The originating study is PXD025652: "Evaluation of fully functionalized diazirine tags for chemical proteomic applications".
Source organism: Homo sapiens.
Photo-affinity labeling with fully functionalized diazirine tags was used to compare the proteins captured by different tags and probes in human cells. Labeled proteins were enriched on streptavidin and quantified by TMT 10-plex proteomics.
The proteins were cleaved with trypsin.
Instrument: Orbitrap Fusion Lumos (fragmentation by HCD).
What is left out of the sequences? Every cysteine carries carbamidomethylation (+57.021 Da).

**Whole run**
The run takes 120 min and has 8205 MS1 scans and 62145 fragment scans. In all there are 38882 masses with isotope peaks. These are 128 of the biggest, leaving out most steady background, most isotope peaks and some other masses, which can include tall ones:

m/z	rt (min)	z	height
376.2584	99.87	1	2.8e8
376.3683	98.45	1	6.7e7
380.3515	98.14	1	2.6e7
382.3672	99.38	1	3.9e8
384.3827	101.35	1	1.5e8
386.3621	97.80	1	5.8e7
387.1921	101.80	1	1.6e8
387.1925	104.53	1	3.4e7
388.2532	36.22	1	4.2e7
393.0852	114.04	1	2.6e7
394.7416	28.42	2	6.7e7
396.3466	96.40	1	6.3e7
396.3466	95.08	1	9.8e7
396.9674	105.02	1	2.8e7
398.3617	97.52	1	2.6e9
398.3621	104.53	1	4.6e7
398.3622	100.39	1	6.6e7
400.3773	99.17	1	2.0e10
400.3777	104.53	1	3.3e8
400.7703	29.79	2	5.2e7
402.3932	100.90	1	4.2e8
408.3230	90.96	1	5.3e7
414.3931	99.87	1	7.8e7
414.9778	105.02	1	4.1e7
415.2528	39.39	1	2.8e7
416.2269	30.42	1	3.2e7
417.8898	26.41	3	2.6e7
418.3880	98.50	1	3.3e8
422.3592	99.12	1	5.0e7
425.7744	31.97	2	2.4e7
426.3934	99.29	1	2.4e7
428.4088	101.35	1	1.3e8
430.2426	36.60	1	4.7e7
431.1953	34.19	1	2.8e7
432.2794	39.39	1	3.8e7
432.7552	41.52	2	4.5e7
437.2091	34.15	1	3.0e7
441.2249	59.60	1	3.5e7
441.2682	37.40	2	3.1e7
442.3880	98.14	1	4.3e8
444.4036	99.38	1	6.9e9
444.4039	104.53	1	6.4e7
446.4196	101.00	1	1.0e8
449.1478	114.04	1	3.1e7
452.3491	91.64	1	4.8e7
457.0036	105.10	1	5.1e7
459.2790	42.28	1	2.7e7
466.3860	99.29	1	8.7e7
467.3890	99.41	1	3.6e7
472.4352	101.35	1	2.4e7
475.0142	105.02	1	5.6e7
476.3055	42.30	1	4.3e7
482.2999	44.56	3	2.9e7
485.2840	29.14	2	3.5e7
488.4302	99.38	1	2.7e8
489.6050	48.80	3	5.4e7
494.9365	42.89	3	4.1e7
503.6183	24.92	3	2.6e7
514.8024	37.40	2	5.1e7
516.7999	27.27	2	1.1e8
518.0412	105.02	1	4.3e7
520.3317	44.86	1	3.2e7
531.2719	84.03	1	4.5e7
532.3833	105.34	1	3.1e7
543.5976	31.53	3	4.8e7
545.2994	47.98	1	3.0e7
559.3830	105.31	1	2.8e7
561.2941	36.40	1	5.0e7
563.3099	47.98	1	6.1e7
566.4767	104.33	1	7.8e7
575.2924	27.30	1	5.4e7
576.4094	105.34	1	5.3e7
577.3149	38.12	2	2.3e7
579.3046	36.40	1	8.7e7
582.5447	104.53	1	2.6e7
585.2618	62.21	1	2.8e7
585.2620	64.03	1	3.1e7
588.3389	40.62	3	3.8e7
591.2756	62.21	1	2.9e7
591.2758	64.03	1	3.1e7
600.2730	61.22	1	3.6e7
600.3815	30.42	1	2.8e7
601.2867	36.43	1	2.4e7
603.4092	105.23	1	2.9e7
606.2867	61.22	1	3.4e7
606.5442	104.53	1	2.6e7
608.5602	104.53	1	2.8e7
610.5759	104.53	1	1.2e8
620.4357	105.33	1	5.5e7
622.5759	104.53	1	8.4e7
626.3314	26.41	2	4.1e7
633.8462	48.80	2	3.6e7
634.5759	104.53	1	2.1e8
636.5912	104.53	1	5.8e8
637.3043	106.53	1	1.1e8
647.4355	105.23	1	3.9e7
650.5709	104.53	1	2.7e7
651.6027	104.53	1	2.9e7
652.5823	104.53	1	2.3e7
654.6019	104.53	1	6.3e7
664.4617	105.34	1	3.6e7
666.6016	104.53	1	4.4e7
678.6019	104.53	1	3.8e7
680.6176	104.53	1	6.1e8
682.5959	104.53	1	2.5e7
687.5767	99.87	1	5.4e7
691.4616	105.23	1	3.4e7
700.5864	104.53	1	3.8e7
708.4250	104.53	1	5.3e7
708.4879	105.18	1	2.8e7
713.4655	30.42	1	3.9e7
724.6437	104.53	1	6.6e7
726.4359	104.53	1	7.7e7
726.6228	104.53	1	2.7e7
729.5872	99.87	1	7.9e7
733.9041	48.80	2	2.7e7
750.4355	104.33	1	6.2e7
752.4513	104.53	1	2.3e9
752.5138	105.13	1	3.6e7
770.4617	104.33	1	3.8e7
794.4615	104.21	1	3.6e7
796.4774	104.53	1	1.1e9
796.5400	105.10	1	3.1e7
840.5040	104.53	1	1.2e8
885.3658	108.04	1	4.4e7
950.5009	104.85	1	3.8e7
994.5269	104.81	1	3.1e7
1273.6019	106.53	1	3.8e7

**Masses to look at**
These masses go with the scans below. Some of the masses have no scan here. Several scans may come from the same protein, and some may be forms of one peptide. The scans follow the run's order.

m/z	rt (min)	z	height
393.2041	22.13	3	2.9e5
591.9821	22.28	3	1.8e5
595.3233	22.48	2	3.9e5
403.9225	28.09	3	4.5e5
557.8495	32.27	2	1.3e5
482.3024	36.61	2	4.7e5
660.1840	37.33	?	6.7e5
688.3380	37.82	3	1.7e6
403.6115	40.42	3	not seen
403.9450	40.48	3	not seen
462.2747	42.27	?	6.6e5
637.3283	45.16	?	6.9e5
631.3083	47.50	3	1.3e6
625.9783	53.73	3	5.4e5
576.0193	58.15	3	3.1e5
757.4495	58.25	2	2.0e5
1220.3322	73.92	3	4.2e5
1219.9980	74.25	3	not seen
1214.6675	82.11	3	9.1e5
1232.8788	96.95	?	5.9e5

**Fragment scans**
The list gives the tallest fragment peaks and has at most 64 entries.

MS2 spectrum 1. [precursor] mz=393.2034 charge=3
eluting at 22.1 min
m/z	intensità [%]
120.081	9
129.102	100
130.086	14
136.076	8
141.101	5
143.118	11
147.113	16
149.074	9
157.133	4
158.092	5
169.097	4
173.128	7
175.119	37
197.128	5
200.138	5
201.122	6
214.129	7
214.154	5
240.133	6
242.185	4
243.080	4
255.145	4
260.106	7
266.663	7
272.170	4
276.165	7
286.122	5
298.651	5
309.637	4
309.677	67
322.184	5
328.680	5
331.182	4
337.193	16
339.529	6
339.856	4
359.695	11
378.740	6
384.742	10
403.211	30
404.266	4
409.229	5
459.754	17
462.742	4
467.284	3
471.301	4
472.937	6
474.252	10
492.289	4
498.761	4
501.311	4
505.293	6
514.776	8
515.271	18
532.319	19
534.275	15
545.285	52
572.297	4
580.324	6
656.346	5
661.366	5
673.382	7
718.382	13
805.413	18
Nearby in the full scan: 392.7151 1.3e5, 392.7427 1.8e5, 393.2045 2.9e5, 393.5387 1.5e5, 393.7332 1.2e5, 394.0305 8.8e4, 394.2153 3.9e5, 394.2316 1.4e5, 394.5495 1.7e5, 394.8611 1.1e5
Sequences that fit:
1. MQLSGEGAKTR: high
Source protein: Mitochondrial 2-oxoglutarate/malate carrier protein (SLC25A11, Q02978)
Fragment assignments: {"y1-NH3+": 158.09, "y1+": 175.12, "b2-NH3+": 243.08, "b2+": 260.11, "y5++": 266.66, "y2+": 276.17, "y6++": 331.18, "y7++": 359.70, "y8++": 403.21, "y3+": 404.27, "y9++": 459.75, "y10-H2O++": 514.78, "y10-NH3++": 515.27, "y5+": 532.32, "y6+": 661.37, "y7+": 718.38, "y8+": 805.41}

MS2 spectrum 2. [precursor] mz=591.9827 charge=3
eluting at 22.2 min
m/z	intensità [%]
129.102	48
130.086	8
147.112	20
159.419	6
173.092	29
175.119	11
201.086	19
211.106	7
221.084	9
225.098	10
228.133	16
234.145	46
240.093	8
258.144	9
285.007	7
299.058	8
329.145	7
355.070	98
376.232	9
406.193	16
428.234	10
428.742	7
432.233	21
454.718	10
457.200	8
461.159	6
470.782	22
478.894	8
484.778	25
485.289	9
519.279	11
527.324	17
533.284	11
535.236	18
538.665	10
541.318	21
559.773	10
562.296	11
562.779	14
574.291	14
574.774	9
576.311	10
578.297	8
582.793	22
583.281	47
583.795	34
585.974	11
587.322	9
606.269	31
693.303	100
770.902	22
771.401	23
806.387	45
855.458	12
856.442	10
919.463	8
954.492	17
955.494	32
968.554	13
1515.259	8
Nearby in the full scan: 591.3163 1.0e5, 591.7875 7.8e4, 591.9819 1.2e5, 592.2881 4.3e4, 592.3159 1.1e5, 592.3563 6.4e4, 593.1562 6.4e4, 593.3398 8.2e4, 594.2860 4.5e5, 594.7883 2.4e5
Sequences that fit:
1. AEQQKKAAIISAEGDSK: high
Source protein: Prohibitin 1 (PHB1, P35232)
Fragment assignments: {"y1-H2O+": 129.10, "y1-NH3+": 130.09, "y1+": 147.11, "a2+": 173.09, "b2+": 201.09, "y2+": 234.15, "b3+": 329.15, "y4+": 406.19, "b8++": 428.23, "b4+": 457.20, "b9++": 484.78, "y5+": 535.24, "b10++": 541.32, "precursor-H2O+++": 585.97, "y6+": 606.27, "y7+": 693.30, "b15++": 770.90, "b15++ 13C": 771.40, "y8+": 806.39, "b8+": 855.46, "y9+": 919.46, "b9+": 968.55}

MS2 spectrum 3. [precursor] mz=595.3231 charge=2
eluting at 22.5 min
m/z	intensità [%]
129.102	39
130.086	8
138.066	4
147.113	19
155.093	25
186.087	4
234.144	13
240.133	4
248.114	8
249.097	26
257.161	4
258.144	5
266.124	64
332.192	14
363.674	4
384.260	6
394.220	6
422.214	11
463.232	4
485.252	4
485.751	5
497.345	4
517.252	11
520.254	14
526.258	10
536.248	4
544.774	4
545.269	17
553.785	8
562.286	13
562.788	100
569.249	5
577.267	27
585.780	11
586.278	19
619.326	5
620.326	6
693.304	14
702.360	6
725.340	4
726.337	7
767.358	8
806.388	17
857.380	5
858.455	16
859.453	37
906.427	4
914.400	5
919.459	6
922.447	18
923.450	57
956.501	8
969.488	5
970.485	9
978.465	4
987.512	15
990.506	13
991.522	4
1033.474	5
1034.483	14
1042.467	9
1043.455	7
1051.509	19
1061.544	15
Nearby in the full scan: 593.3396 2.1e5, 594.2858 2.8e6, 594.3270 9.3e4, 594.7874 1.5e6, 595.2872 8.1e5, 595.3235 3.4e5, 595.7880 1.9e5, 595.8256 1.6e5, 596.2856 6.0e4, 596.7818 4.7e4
Compared with scan 2, the neutral mass is about 584.29 Da lighter. Shared peaks include that scan's y1+, y2+, y7+ and y8+. Moved by the same mass: that scan's b9+ to 384.26 (b4+ here).
Sequences that fit:
1. KAAIISAEGDSK: fairly high
Source protein: Prohibitin 1 (PHB1, P35232)
Fragment assignments: {"y1-H2O+": 129.10, "y1-NH3+": 130.09, "y1+": 147.11, "y2+": 234.14, "b4+": 384.26, "b5+": 497.35, "y7+": 693.30, "y8+": 806.39, "b10+": 956.50, "y10+": 990.51, "y11+": 1061.54}

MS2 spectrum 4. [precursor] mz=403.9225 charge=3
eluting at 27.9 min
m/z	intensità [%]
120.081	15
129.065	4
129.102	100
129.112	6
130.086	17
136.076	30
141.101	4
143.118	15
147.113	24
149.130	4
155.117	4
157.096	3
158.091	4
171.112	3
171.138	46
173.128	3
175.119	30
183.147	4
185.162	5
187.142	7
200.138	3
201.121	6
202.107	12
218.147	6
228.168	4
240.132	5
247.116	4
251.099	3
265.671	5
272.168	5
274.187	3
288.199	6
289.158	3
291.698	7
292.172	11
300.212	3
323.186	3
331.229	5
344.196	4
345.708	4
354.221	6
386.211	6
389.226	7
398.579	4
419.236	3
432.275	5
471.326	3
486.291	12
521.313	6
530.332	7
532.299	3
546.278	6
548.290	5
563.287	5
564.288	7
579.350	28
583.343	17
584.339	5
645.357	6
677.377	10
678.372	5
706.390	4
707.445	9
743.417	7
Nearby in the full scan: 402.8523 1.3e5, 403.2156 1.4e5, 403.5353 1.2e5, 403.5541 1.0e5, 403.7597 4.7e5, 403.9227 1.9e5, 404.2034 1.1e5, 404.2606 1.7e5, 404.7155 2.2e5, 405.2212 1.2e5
Sequences that fit:
1. KTKVGLPPLEK: fairly high
Source protein: Trifunctional enzyme subunit beta, mitochondrial (HADHB, P55084)
Fragment assignments: {"y1-H2O+": 129.10, "y1-NH3+": 130.09, "y1+": 147.11, "b3-NH3++": 171.11, "y5++": 292.17, "b7-NH3++": 354.22, "y4+": 486.29, "y5+": 583.34, "b7-NH3+": 707.45}

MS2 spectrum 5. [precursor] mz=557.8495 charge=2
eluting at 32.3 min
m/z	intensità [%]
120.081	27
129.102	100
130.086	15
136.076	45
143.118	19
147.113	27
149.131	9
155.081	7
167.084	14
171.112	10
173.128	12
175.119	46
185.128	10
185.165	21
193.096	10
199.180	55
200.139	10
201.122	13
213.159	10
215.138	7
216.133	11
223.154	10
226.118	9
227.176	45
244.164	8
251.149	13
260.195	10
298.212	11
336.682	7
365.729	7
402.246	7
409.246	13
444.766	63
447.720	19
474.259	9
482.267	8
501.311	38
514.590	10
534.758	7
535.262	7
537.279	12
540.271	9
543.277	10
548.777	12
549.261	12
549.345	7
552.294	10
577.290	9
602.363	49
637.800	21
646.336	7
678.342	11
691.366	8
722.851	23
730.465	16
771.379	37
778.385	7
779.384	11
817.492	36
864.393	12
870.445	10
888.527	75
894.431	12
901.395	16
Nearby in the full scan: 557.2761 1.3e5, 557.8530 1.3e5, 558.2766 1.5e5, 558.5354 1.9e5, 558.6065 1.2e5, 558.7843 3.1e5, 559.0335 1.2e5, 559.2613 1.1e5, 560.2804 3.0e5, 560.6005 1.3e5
Sequences that fit:
1. LLASKSLLNR: high
Source protein: Translocon-associated protein subunit beta (SSR2, P43308)
Fragment assignments: {"y1+": 175.12, "a2+": 199.18, "b2+": 227.18, "b3+": 298.21, "y6++": 365.73, "y3+": 402.25, "y7++": 409.25, "y8++": 444.77, "y9++": 501.31, "precursor-NH3++": 549.35, "y5+": 602.36, "y6+": 730.47, "y7+": 817.49, "y8+": 888.53}

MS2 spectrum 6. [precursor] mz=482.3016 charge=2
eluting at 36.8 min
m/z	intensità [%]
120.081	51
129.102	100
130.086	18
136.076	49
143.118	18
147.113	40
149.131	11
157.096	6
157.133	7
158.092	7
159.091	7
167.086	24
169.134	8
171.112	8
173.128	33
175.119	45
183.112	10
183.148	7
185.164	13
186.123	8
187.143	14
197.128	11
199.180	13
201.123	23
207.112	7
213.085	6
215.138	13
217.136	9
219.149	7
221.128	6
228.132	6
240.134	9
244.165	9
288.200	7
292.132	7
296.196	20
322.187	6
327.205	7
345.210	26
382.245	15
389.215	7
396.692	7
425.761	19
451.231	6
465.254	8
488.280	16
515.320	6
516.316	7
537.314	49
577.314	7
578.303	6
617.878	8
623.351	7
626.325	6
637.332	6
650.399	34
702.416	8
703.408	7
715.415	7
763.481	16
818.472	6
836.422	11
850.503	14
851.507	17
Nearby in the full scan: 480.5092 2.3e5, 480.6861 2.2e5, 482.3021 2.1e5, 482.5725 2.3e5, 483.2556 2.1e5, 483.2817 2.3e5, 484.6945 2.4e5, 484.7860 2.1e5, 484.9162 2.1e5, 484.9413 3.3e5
Sequences that fit:
1. LSLISKFR: high
Source protein: Trifunctional enzyme subunit beta, mitochondrial (HADHB, P55084) (or a close relative)
Fragment assignments: {"imm F": 120.08, "y1-NH3+": 158.09, "a2+": 173.13, "y1+": 175.12, "b2-H2O+": 183.11, "b2+": 201.12, "b3-H2O+": 296.20, "y2+": 322.19, "y6++": 382.25, "y7++": 425.76, "y4+": 537.31, "y5+": 650.40, "y6+": 763.48}

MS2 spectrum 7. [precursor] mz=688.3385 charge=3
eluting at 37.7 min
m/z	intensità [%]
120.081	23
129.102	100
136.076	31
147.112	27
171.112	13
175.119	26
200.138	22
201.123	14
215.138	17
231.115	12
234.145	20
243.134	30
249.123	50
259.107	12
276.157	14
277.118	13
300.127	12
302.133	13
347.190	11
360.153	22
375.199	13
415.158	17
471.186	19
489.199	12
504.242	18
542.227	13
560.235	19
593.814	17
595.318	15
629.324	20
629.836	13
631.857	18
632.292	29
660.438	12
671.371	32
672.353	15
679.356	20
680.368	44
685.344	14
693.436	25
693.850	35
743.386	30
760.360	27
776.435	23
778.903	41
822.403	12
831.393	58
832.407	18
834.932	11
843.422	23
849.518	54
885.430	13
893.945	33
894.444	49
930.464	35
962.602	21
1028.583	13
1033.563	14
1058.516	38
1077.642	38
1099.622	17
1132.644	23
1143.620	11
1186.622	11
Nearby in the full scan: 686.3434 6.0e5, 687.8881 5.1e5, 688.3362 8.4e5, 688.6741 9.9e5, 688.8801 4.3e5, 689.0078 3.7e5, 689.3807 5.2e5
Sequences that fit:
1. EFTEAVEAKQVAQQEAER: high
Source protein: Prohibitin 1 (PHB1, P35232)
Fragment assignments: {"imm F": 120.08, "internal AV": 171.11, "y1+": 175.12, "internal AK": 200.14, "a2+": 249.12, "b2-H2O+": 259.11, "b2+": 277.12, "internal TEA": 302.13, "b3-H2O+": 360.15, "y3+": 375.20, "b4-H2O+": 489.20, "y4+": 504.24, "b5-H2O+": 560.24, "y10++": 593.81, "y11++": 629.32, "y5+": 632.29, "y12-NH3++": 685.34, "y12++": 693.85, "y13++": 743.39, "y6+": 760.36, "y14++": 778.90, "y7+": 831.39, "y15++": 843.42, "y16-NH3++": 885.43, "y16++": 893.95, "y16++ 13C": 894.44, "y8+": 930.46, "y9+": 1058.52, "y10+": 1186.62}
Probable co-eluting peptide: NGQDLGVAFKISK (2+), giving y1+ 147.11, y2+ 234.15, b3+ 300.13, b4+ 415.16, y8+ 849.52, y9+ 962.60, b11+ 1143.62

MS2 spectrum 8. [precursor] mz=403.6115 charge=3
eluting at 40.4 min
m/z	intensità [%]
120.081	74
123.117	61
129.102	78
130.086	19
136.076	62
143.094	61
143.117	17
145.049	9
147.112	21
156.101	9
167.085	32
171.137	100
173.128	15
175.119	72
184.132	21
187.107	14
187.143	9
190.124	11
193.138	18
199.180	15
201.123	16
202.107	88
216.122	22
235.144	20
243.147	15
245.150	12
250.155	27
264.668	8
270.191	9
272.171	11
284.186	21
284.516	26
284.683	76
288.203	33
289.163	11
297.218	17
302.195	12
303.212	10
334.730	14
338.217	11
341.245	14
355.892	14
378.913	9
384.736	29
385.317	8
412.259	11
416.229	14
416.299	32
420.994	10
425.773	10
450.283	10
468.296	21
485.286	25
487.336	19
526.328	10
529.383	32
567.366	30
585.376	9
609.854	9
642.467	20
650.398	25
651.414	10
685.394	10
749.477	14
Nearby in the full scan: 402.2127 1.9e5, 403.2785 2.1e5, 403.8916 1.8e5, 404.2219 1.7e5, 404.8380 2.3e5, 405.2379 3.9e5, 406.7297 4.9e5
Sequences that fit:
1. RLPTVLLKLR: high
Source protein: U3 small nucleolar ribonucleoprotein protein IMP3 (IMP3, Q9NV31)
Fragment assignments: {"y1+": 175.12, "b2+": 270.19, "b5++": 284.19, "y2+": 288.20, "y3+": 416.30, "b4-H2O+": 450.28, "b4+": 468.30, "y4+": 529.38, "b5+": 567.37, "y5+": 642.47}

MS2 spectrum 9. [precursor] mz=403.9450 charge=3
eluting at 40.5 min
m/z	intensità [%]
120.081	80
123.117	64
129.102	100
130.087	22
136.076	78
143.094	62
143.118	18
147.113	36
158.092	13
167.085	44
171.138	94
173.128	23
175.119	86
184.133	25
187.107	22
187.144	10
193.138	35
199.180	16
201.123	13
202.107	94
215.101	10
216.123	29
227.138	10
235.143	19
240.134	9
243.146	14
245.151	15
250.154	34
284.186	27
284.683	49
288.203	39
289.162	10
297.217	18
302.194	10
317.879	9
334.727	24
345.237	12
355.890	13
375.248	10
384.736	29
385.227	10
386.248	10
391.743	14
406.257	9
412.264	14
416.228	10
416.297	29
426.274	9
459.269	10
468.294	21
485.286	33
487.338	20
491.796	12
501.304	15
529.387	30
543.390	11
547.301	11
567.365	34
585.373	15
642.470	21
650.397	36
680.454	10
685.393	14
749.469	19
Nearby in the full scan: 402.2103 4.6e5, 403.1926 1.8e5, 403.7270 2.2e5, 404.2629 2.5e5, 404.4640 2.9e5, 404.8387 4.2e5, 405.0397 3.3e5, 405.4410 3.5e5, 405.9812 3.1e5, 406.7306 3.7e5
Sequences that fit:
1. RLPTVLLKLR at M+1: high
Source protein: U3 small nucleolar ribonucleoprotein protein IMP3 (IMP3, Q9NV31)
Fragment assignments: {"y1-NH3+": 158.09, "y1+": 175.12, "b5++": 284.19, "y2+": 288.20, "y3+": 416.30, "b4+": 468.29, "y4+": 529.39, "b5+": 567.37, "y5+": 642.47, "b6+": 680.45}

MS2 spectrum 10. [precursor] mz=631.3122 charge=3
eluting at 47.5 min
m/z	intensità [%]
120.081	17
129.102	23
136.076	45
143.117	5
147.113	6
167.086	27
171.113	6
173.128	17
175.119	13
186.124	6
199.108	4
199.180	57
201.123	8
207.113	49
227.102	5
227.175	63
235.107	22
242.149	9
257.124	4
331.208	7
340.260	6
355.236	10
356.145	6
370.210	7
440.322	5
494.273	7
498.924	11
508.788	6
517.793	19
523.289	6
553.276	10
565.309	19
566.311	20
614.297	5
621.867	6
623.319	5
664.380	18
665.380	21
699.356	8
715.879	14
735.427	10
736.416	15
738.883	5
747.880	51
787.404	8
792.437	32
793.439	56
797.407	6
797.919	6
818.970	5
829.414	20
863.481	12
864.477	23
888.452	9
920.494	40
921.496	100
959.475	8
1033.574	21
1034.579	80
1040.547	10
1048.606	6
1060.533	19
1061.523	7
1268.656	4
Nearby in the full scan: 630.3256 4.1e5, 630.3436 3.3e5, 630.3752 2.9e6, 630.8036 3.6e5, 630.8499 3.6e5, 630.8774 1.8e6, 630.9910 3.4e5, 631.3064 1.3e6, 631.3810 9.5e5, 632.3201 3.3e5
Sequences that fit:
1. SFYPEEVSSMVLTKM(ox)K: fairly high
2. SFYPEEVSSM(ox)VLTKMK: very low
The fragments leave the site open.
Source protein: Heat shock cognate 71 kDa protein (HSPA8, P11142)
Fragment assignments, assuming the first: {"imm F": 120.08, "y1-H2O+": 129.10, "imm Y": 136.08, "y1+": 147.11, "a2+": 207.11, "b2+": 235.11, "internal PEE": 356.15, "y13+++": 498.92, "y4+": 523.29, "y14+++": 553.28, "y12++": 699.36, "y13-CH4SO++": 715.88, "y13++": 747.88, "y14-CH4SO++": 797.41, "y14++": 829.41, "y9+": 1040.55, "y11+": 1268.66}
Probable co-eluting peptide: LLLGAGAVAYGVR (2+), giving y1+ 175.12, b2+ 227.18, y3+ 331.21, b3+ 340.26, y4+ 494.27, y5+ 565.31, y6+ 664.38, y8+ 792.44, y10+ 920.49, y11+ 1033.57

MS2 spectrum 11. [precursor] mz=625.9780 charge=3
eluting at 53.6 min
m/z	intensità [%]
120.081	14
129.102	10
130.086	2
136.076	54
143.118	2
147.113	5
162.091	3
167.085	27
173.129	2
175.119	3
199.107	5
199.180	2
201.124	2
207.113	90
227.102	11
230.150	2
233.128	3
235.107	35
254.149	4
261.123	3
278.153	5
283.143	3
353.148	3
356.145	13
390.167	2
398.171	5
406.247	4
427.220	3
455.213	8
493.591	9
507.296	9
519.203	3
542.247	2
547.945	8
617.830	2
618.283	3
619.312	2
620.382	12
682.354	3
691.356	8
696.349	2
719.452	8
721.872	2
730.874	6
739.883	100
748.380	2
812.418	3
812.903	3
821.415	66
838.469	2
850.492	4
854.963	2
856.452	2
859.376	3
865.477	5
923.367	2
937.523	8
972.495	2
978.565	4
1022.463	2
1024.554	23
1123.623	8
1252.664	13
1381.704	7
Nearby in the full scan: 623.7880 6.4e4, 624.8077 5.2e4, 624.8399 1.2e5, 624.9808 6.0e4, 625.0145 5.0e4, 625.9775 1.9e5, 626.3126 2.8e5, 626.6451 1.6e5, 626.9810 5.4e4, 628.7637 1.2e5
Compared with scan 10, this peptide measures about 16.00 Da lighter. The peaks in common include scan 10's b2+ and y1+. Shifted by that mass, divided by the ion's charge: scan 10's y4+ to 507.30, y9+ to 1024.55, y11+ to 1252.66, y12++ to 691.36, y13++ to 739.88.
Sequences that fit:
1. SFYPEEVSSMVLTKMK: high
Source protein: Heat shock cognate 71 kDa protein (HSPA8, P11142)
Fragment assignments: {"imm F": 120.08, "y1-H2O+": 129.10, "y1-NH3+": 130.09, "imm Y": 136.08, "y1+": 147.11, "internal PE-CO": 199.11, "a2+": 207.11, "internal PE": 227.10, "internal TK": 230.15, "b2+": 235.11, "y4++": 254.15, "y2-NH3+": 261.12, "y2+": 278.15, "internal PEE": 356.15, "internal YPE": 390.17, "b3+": 398.17, "y3+": 406.25, "internal PEEV": 455.21, "y13+++": 493.59, "y4+": 507.30, "internal PEEVS": 542.25, "y14+++": 547.95, "y11-H2O++": 617.83, "y5+": 620.38, "y12-H2O++": 682.35, "y12++": 691.36, "y6+": 719.45, "y13-H2O++": 730.87, "y13++": 739.88, "y14-H2O++": 812.42, "y14-NH3++": 812.90, "y14++": 821.42, "y7+": 850.49, "y8+": 937.52, "y9+": 1024.55, "y10+": 1123.62, "y11+": 1252.66, "y12+": 1381.70}

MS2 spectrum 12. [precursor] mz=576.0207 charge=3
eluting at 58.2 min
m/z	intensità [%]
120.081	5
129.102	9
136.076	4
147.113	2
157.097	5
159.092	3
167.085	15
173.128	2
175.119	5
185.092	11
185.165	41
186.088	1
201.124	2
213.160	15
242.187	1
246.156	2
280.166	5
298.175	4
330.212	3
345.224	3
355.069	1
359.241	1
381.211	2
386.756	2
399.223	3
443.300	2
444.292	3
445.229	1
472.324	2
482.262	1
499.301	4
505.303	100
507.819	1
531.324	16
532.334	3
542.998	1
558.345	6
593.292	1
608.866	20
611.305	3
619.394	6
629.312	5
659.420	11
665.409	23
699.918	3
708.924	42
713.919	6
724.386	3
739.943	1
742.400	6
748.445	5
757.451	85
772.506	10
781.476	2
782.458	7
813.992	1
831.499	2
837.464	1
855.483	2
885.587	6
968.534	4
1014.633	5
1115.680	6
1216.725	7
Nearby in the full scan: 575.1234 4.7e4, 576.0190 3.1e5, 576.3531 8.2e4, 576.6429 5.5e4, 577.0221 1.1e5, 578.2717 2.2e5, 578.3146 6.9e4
Sequences that fit:
1. VLPSITTEILKSVVAR: high
Source protein: Prohibitin 1 (PHB1, P35232)
Fragment assignments: {"internal PS-CO": 157.10, "internal SI-CO": 173.13, "y1+": 175.12, "internal PS": 185.09, "a2+": 185.17, "internal SI": 201.12, "b2+": 213.16, "internal LK": 242.19, "y2+": 246.16, "internal LPS-H2O": 280.17, "internal LPS": 298.18, "y6++": 330.21, "y3+": 345.22, "y7++": 386.76, "internal PSIT": 399.22, "y8++": 443.30, "y4+": 444.29, "internal ITTE": 445.23, "y9-NH3++": 499.30, "y14+++": 505.30, "y9++": 507.82, "y5+": 531.32, "y15+++": 543.00, "y10++": 558.35, "y11++": 608.87, "internal PSITTE": 629.31, "y6+": 659.42, "y12++": 665.41, "y13-H2O++": 699.92, "y13++": 708.92, "y14-H2O++": 748.45, "y14++": 757.45, "y7+": 772.51, "y15++": 813.99, "y8+": 885.59, "y9+": 1014.63, "y10+": 1115.68, "y11+": 1216.73}

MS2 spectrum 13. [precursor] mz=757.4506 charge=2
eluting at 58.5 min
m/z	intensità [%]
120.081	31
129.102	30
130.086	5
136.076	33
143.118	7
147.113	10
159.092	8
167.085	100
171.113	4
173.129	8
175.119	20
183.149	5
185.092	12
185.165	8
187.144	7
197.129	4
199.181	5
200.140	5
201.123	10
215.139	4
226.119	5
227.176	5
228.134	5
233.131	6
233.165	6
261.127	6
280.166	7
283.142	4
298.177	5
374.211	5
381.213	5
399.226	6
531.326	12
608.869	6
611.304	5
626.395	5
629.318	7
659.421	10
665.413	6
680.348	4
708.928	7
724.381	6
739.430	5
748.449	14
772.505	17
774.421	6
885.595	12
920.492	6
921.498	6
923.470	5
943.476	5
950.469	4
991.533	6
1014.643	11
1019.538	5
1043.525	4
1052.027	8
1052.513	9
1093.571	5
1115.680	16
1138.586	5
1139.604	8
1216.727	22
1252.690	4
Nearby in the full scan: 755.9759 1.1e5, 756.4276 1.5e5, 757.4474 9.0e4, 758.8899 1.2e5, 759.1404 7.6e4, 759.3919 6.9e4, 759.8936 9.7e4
Compared with scan 12, this peptide measures about 212.15 Da lighter. The peaks in common include scan 12's y7+, y8+, y9+, y10+, y11+, y11++, y12++ and y13++.
Sequences that fit:
1. PSITTEILKSVVAR: high
Source protein: Prohibitin 1 (PHB1, P35232)
Fragment assignments: {"y1+": 175.12, "b2+": 185.09, "b3-H2O+": 280.17, "b3+": 298.18, "b4-H2O+": 381.21, "b4+": 399.23, "y5+": 531.33, "y11++": 608.87, "b6-H2O+": 611.30, "b6+": 629.32, "y6+": 659.42, "y12++": 665.41, "y13++": 708.93, "b7-H2O+": 724.38, "precursor-H2O++": 748.45, "y7+": 772.51, "y8+": 885.60, "y9+": 1014.64, "y10+": 1115.68, "y11+": 1216.73}

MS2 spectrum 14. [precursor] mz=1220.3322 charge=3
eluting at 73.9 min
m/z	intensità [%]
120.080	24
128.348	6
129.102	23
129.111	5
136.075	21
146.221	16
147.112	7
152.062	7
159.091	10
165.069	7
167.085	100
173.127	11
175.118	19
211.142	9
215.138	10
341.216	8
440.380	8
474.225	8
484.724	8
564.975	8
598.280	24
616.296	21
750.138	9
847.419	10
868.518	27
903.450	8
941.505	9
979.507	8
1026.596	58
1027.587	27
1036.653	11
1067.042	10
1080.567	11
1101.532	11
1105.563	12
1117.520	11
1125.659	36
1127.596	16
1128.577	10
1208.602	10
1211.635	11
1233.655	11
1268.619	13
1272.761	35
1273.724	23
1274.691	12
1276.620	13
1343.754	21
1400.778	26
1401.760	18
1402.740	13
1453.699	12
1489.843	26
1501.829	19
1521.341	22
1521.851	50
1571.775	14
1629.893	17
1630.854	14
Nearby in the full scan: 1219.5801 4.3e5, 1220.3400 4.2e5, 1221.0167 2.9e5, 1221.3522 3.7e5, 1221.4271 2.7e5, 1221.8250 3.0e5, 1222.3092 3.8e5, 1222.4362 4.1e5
Sequences that fit:
1. LTGADGTPPGFLLKAVIGM(ox)TAGATGAFVGTPAEVALIR at M+2: fairly high
Source protein: Mitochondrial 2-oxoglutarate/malate carrier protein (SLC25A11, Q02978)
Fragment assignments: {"imm F": 120.08, "imm R": 129.11, "y1+": 175.12, "b2+": 215.14, "internal AVIG": 341.22, "b7-H2O+": 598.28, "b7+": 616.30, "y8+": 868.52, "y10+": 1026.60, "y11+": 1125.66, "y13+": 1343.75, "y14+": 1400.78, "y15+": 1501.83, "y31++": 1521.34, "y31++ 13C": 1521.85, "y17+": 1629.89}

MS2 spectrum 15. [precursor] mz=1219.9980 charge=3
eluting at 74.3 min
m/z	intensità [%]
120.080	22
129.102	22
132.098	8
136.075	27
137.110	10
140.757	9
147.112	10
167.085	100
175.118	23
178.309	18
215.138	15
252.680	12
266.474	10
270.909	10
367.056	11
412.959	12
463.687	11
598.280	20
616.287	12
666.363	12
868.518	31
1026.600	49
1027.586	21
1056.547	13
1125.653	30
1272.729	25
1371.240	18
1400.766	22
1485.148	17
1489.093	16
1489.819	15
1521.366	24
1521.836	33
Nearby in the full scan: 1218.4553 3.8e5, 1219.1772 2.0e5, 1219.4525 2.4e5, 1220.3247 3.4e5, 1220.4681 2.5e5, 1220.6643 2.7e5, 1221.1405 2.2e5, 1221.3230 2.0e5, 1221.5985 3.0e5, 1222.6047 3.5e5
Sequences that fit:
1. LTGADGTPPGFLLKAVIGM(ox)TAGATGAFVGTPAEVALIR at M+1: low
Source protein: Mitochondrial 2-oxoglutarate/malate carrier protein (SLC25A11, Q02978), if the peptide is right
Fragment assignments: {"imm F": 120.08, "y1+": 175.12, "b2+": 215.14, "b7-H2O+": 598.28, "b7+": 616.29, "y8+": 868.52, "y10+": 1026.60, "y11+": 1125.65, "y12+": 1272.73, "y14+": 1400.77, "y31++": 1521.37, "b16-NH3+": 1521.84}

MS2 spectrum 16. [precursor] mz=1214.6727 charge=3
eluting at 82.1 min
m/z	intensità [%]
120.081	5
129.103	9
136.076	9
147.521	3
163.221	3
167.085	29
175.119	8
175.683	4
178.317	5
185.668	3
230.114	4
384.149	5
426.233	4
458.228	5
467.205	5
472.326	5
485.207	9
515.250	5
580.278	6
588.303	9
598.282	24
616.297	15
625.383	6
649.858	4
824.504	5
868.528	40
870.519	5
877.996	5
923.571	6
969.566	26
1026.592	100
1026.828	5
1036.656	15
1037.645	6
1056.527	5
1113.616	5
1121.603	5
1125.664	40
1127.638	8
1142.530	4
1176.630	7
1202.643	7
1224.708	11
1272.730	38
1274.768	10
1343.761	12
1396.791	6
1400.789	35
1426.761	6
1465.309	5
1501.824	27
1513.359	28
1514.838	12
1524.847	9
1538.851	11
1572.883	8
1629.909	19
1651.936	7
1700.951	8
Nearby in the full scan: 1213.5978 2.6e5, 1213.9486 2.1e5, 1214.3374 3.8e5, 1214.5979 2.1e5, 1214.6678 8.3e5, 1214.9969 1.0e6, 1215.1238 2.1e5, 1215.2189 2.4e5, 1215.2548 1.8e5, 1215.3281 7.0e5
Sequences that fit:
1. LTGADGTPPGFLLKAVIGMTAGATGAFVGTPAEVALIR at M+1: fairly high
Source protein: Mitochondrial 2-oxoglutarate/malate carrier protein (SLC25A11, Q02978)
Fragment assignments: {"imm F": 120.08, "y1+": 175.12, "internal TGA": 230.11, "b5+": 458.23, "y4+": 472.33, "b6+": 515.25, "a7+": 588.30, "b7-H2O+": 598.28, "b7+": 616.30, "y8+": 868.53, "y9+": 969.57, "y10+": 1026.59, "y11+": 1125.66, "b26-NH3++": 1176.63, "y12+": 1272.73, "y13+": 1343.76, "y14+": 1400.79, "b31-H2O++": 1426.76, "y15+": 1501.82, "y31++": 1513.36, "b16+": 1538.85, "y16+": 1572.88, "y17+": 1629.91, "b17+": 1651.94, "y18+": 1700.95}

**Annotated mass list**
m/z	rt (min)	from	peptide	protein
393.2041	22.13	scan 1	MQLSGEGAKTR	SLC25A11
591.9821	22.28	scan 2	AEQQKKAAIISAEGDSK	PHB1
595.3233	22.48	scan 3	KAAIISAEGDSK	PHB1
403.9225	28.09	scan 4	KTKVGLPPLEK	HADHB
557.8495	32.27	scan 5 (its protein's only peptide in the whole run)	LLASKSLLNR	SSR2 (rests on one peptide)
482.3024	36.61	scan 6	LSLISKFR	HADHB (or a close relative)
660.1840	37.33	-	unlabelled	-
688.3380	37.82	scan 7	EFTEAVEAKQVAQQEAER	PHB1
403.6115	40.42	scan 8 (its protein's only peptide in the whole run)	RLPTVLLKLR	IMP3 (rests on one peptide)
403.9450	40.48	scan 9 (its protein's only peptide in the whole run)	RLPTVLLKLR at M+1	IMP3 (rests on one peptide)
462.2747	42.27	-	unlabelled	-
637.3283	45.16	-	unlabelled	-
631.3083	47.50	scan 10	SFYPEEVSSMVLTKM(ox)K (site uncertain)	HSPA8
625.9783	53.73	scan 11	SFYPEEVSSMVLTKMK	HSPA8
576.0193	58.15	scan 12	VLPSITTEILKSVVAR	PHB1
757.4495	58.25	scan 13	PSITTEILKSVVAR	PHB1
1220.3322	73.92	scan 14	LTGADGTPPGFLLKAVIGM(ox)TAGATGAFVGTPAEVALIR at M+2	SLC25A11
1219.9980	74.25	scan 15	LTGADGTPPGFLLKAVIGM(ox)TAGATGAFVGTPAEVALIR at M+1 (uncertain)	SLC25A11, if the peptide is right
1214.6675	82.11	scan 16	LTGADGTPPGFLLKAVIGMTAGATGAFVGTPAEVALIR at M+1	SLC25A11
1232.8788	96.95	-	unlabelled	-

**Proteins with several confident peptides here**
- Scans 1, 14 and 16: 2 peptides of Mitochondrial 2-oxoglutarate/malate carrier protein (SLC25A11, Q02978). These scans cover residues 49-59 and 109-146 of its 314 residues. Scan 15 may belong here too.
- Scans 2, 3, 7, 12 and 13: 5 peptides of Prohibitin 1 (PHB1, P35232). These scans cover residues 118-133, 178-195 and 203-219 of its 272 residues.
- Scans 4 and 6: 2 peptides of Trifunctional enzyme subunit beta, mitochondrial (HADHB, P55084). These scans cover residues 196-203 and 406-416 of its 474 residues. 1 of the peptides could also come from a close relative.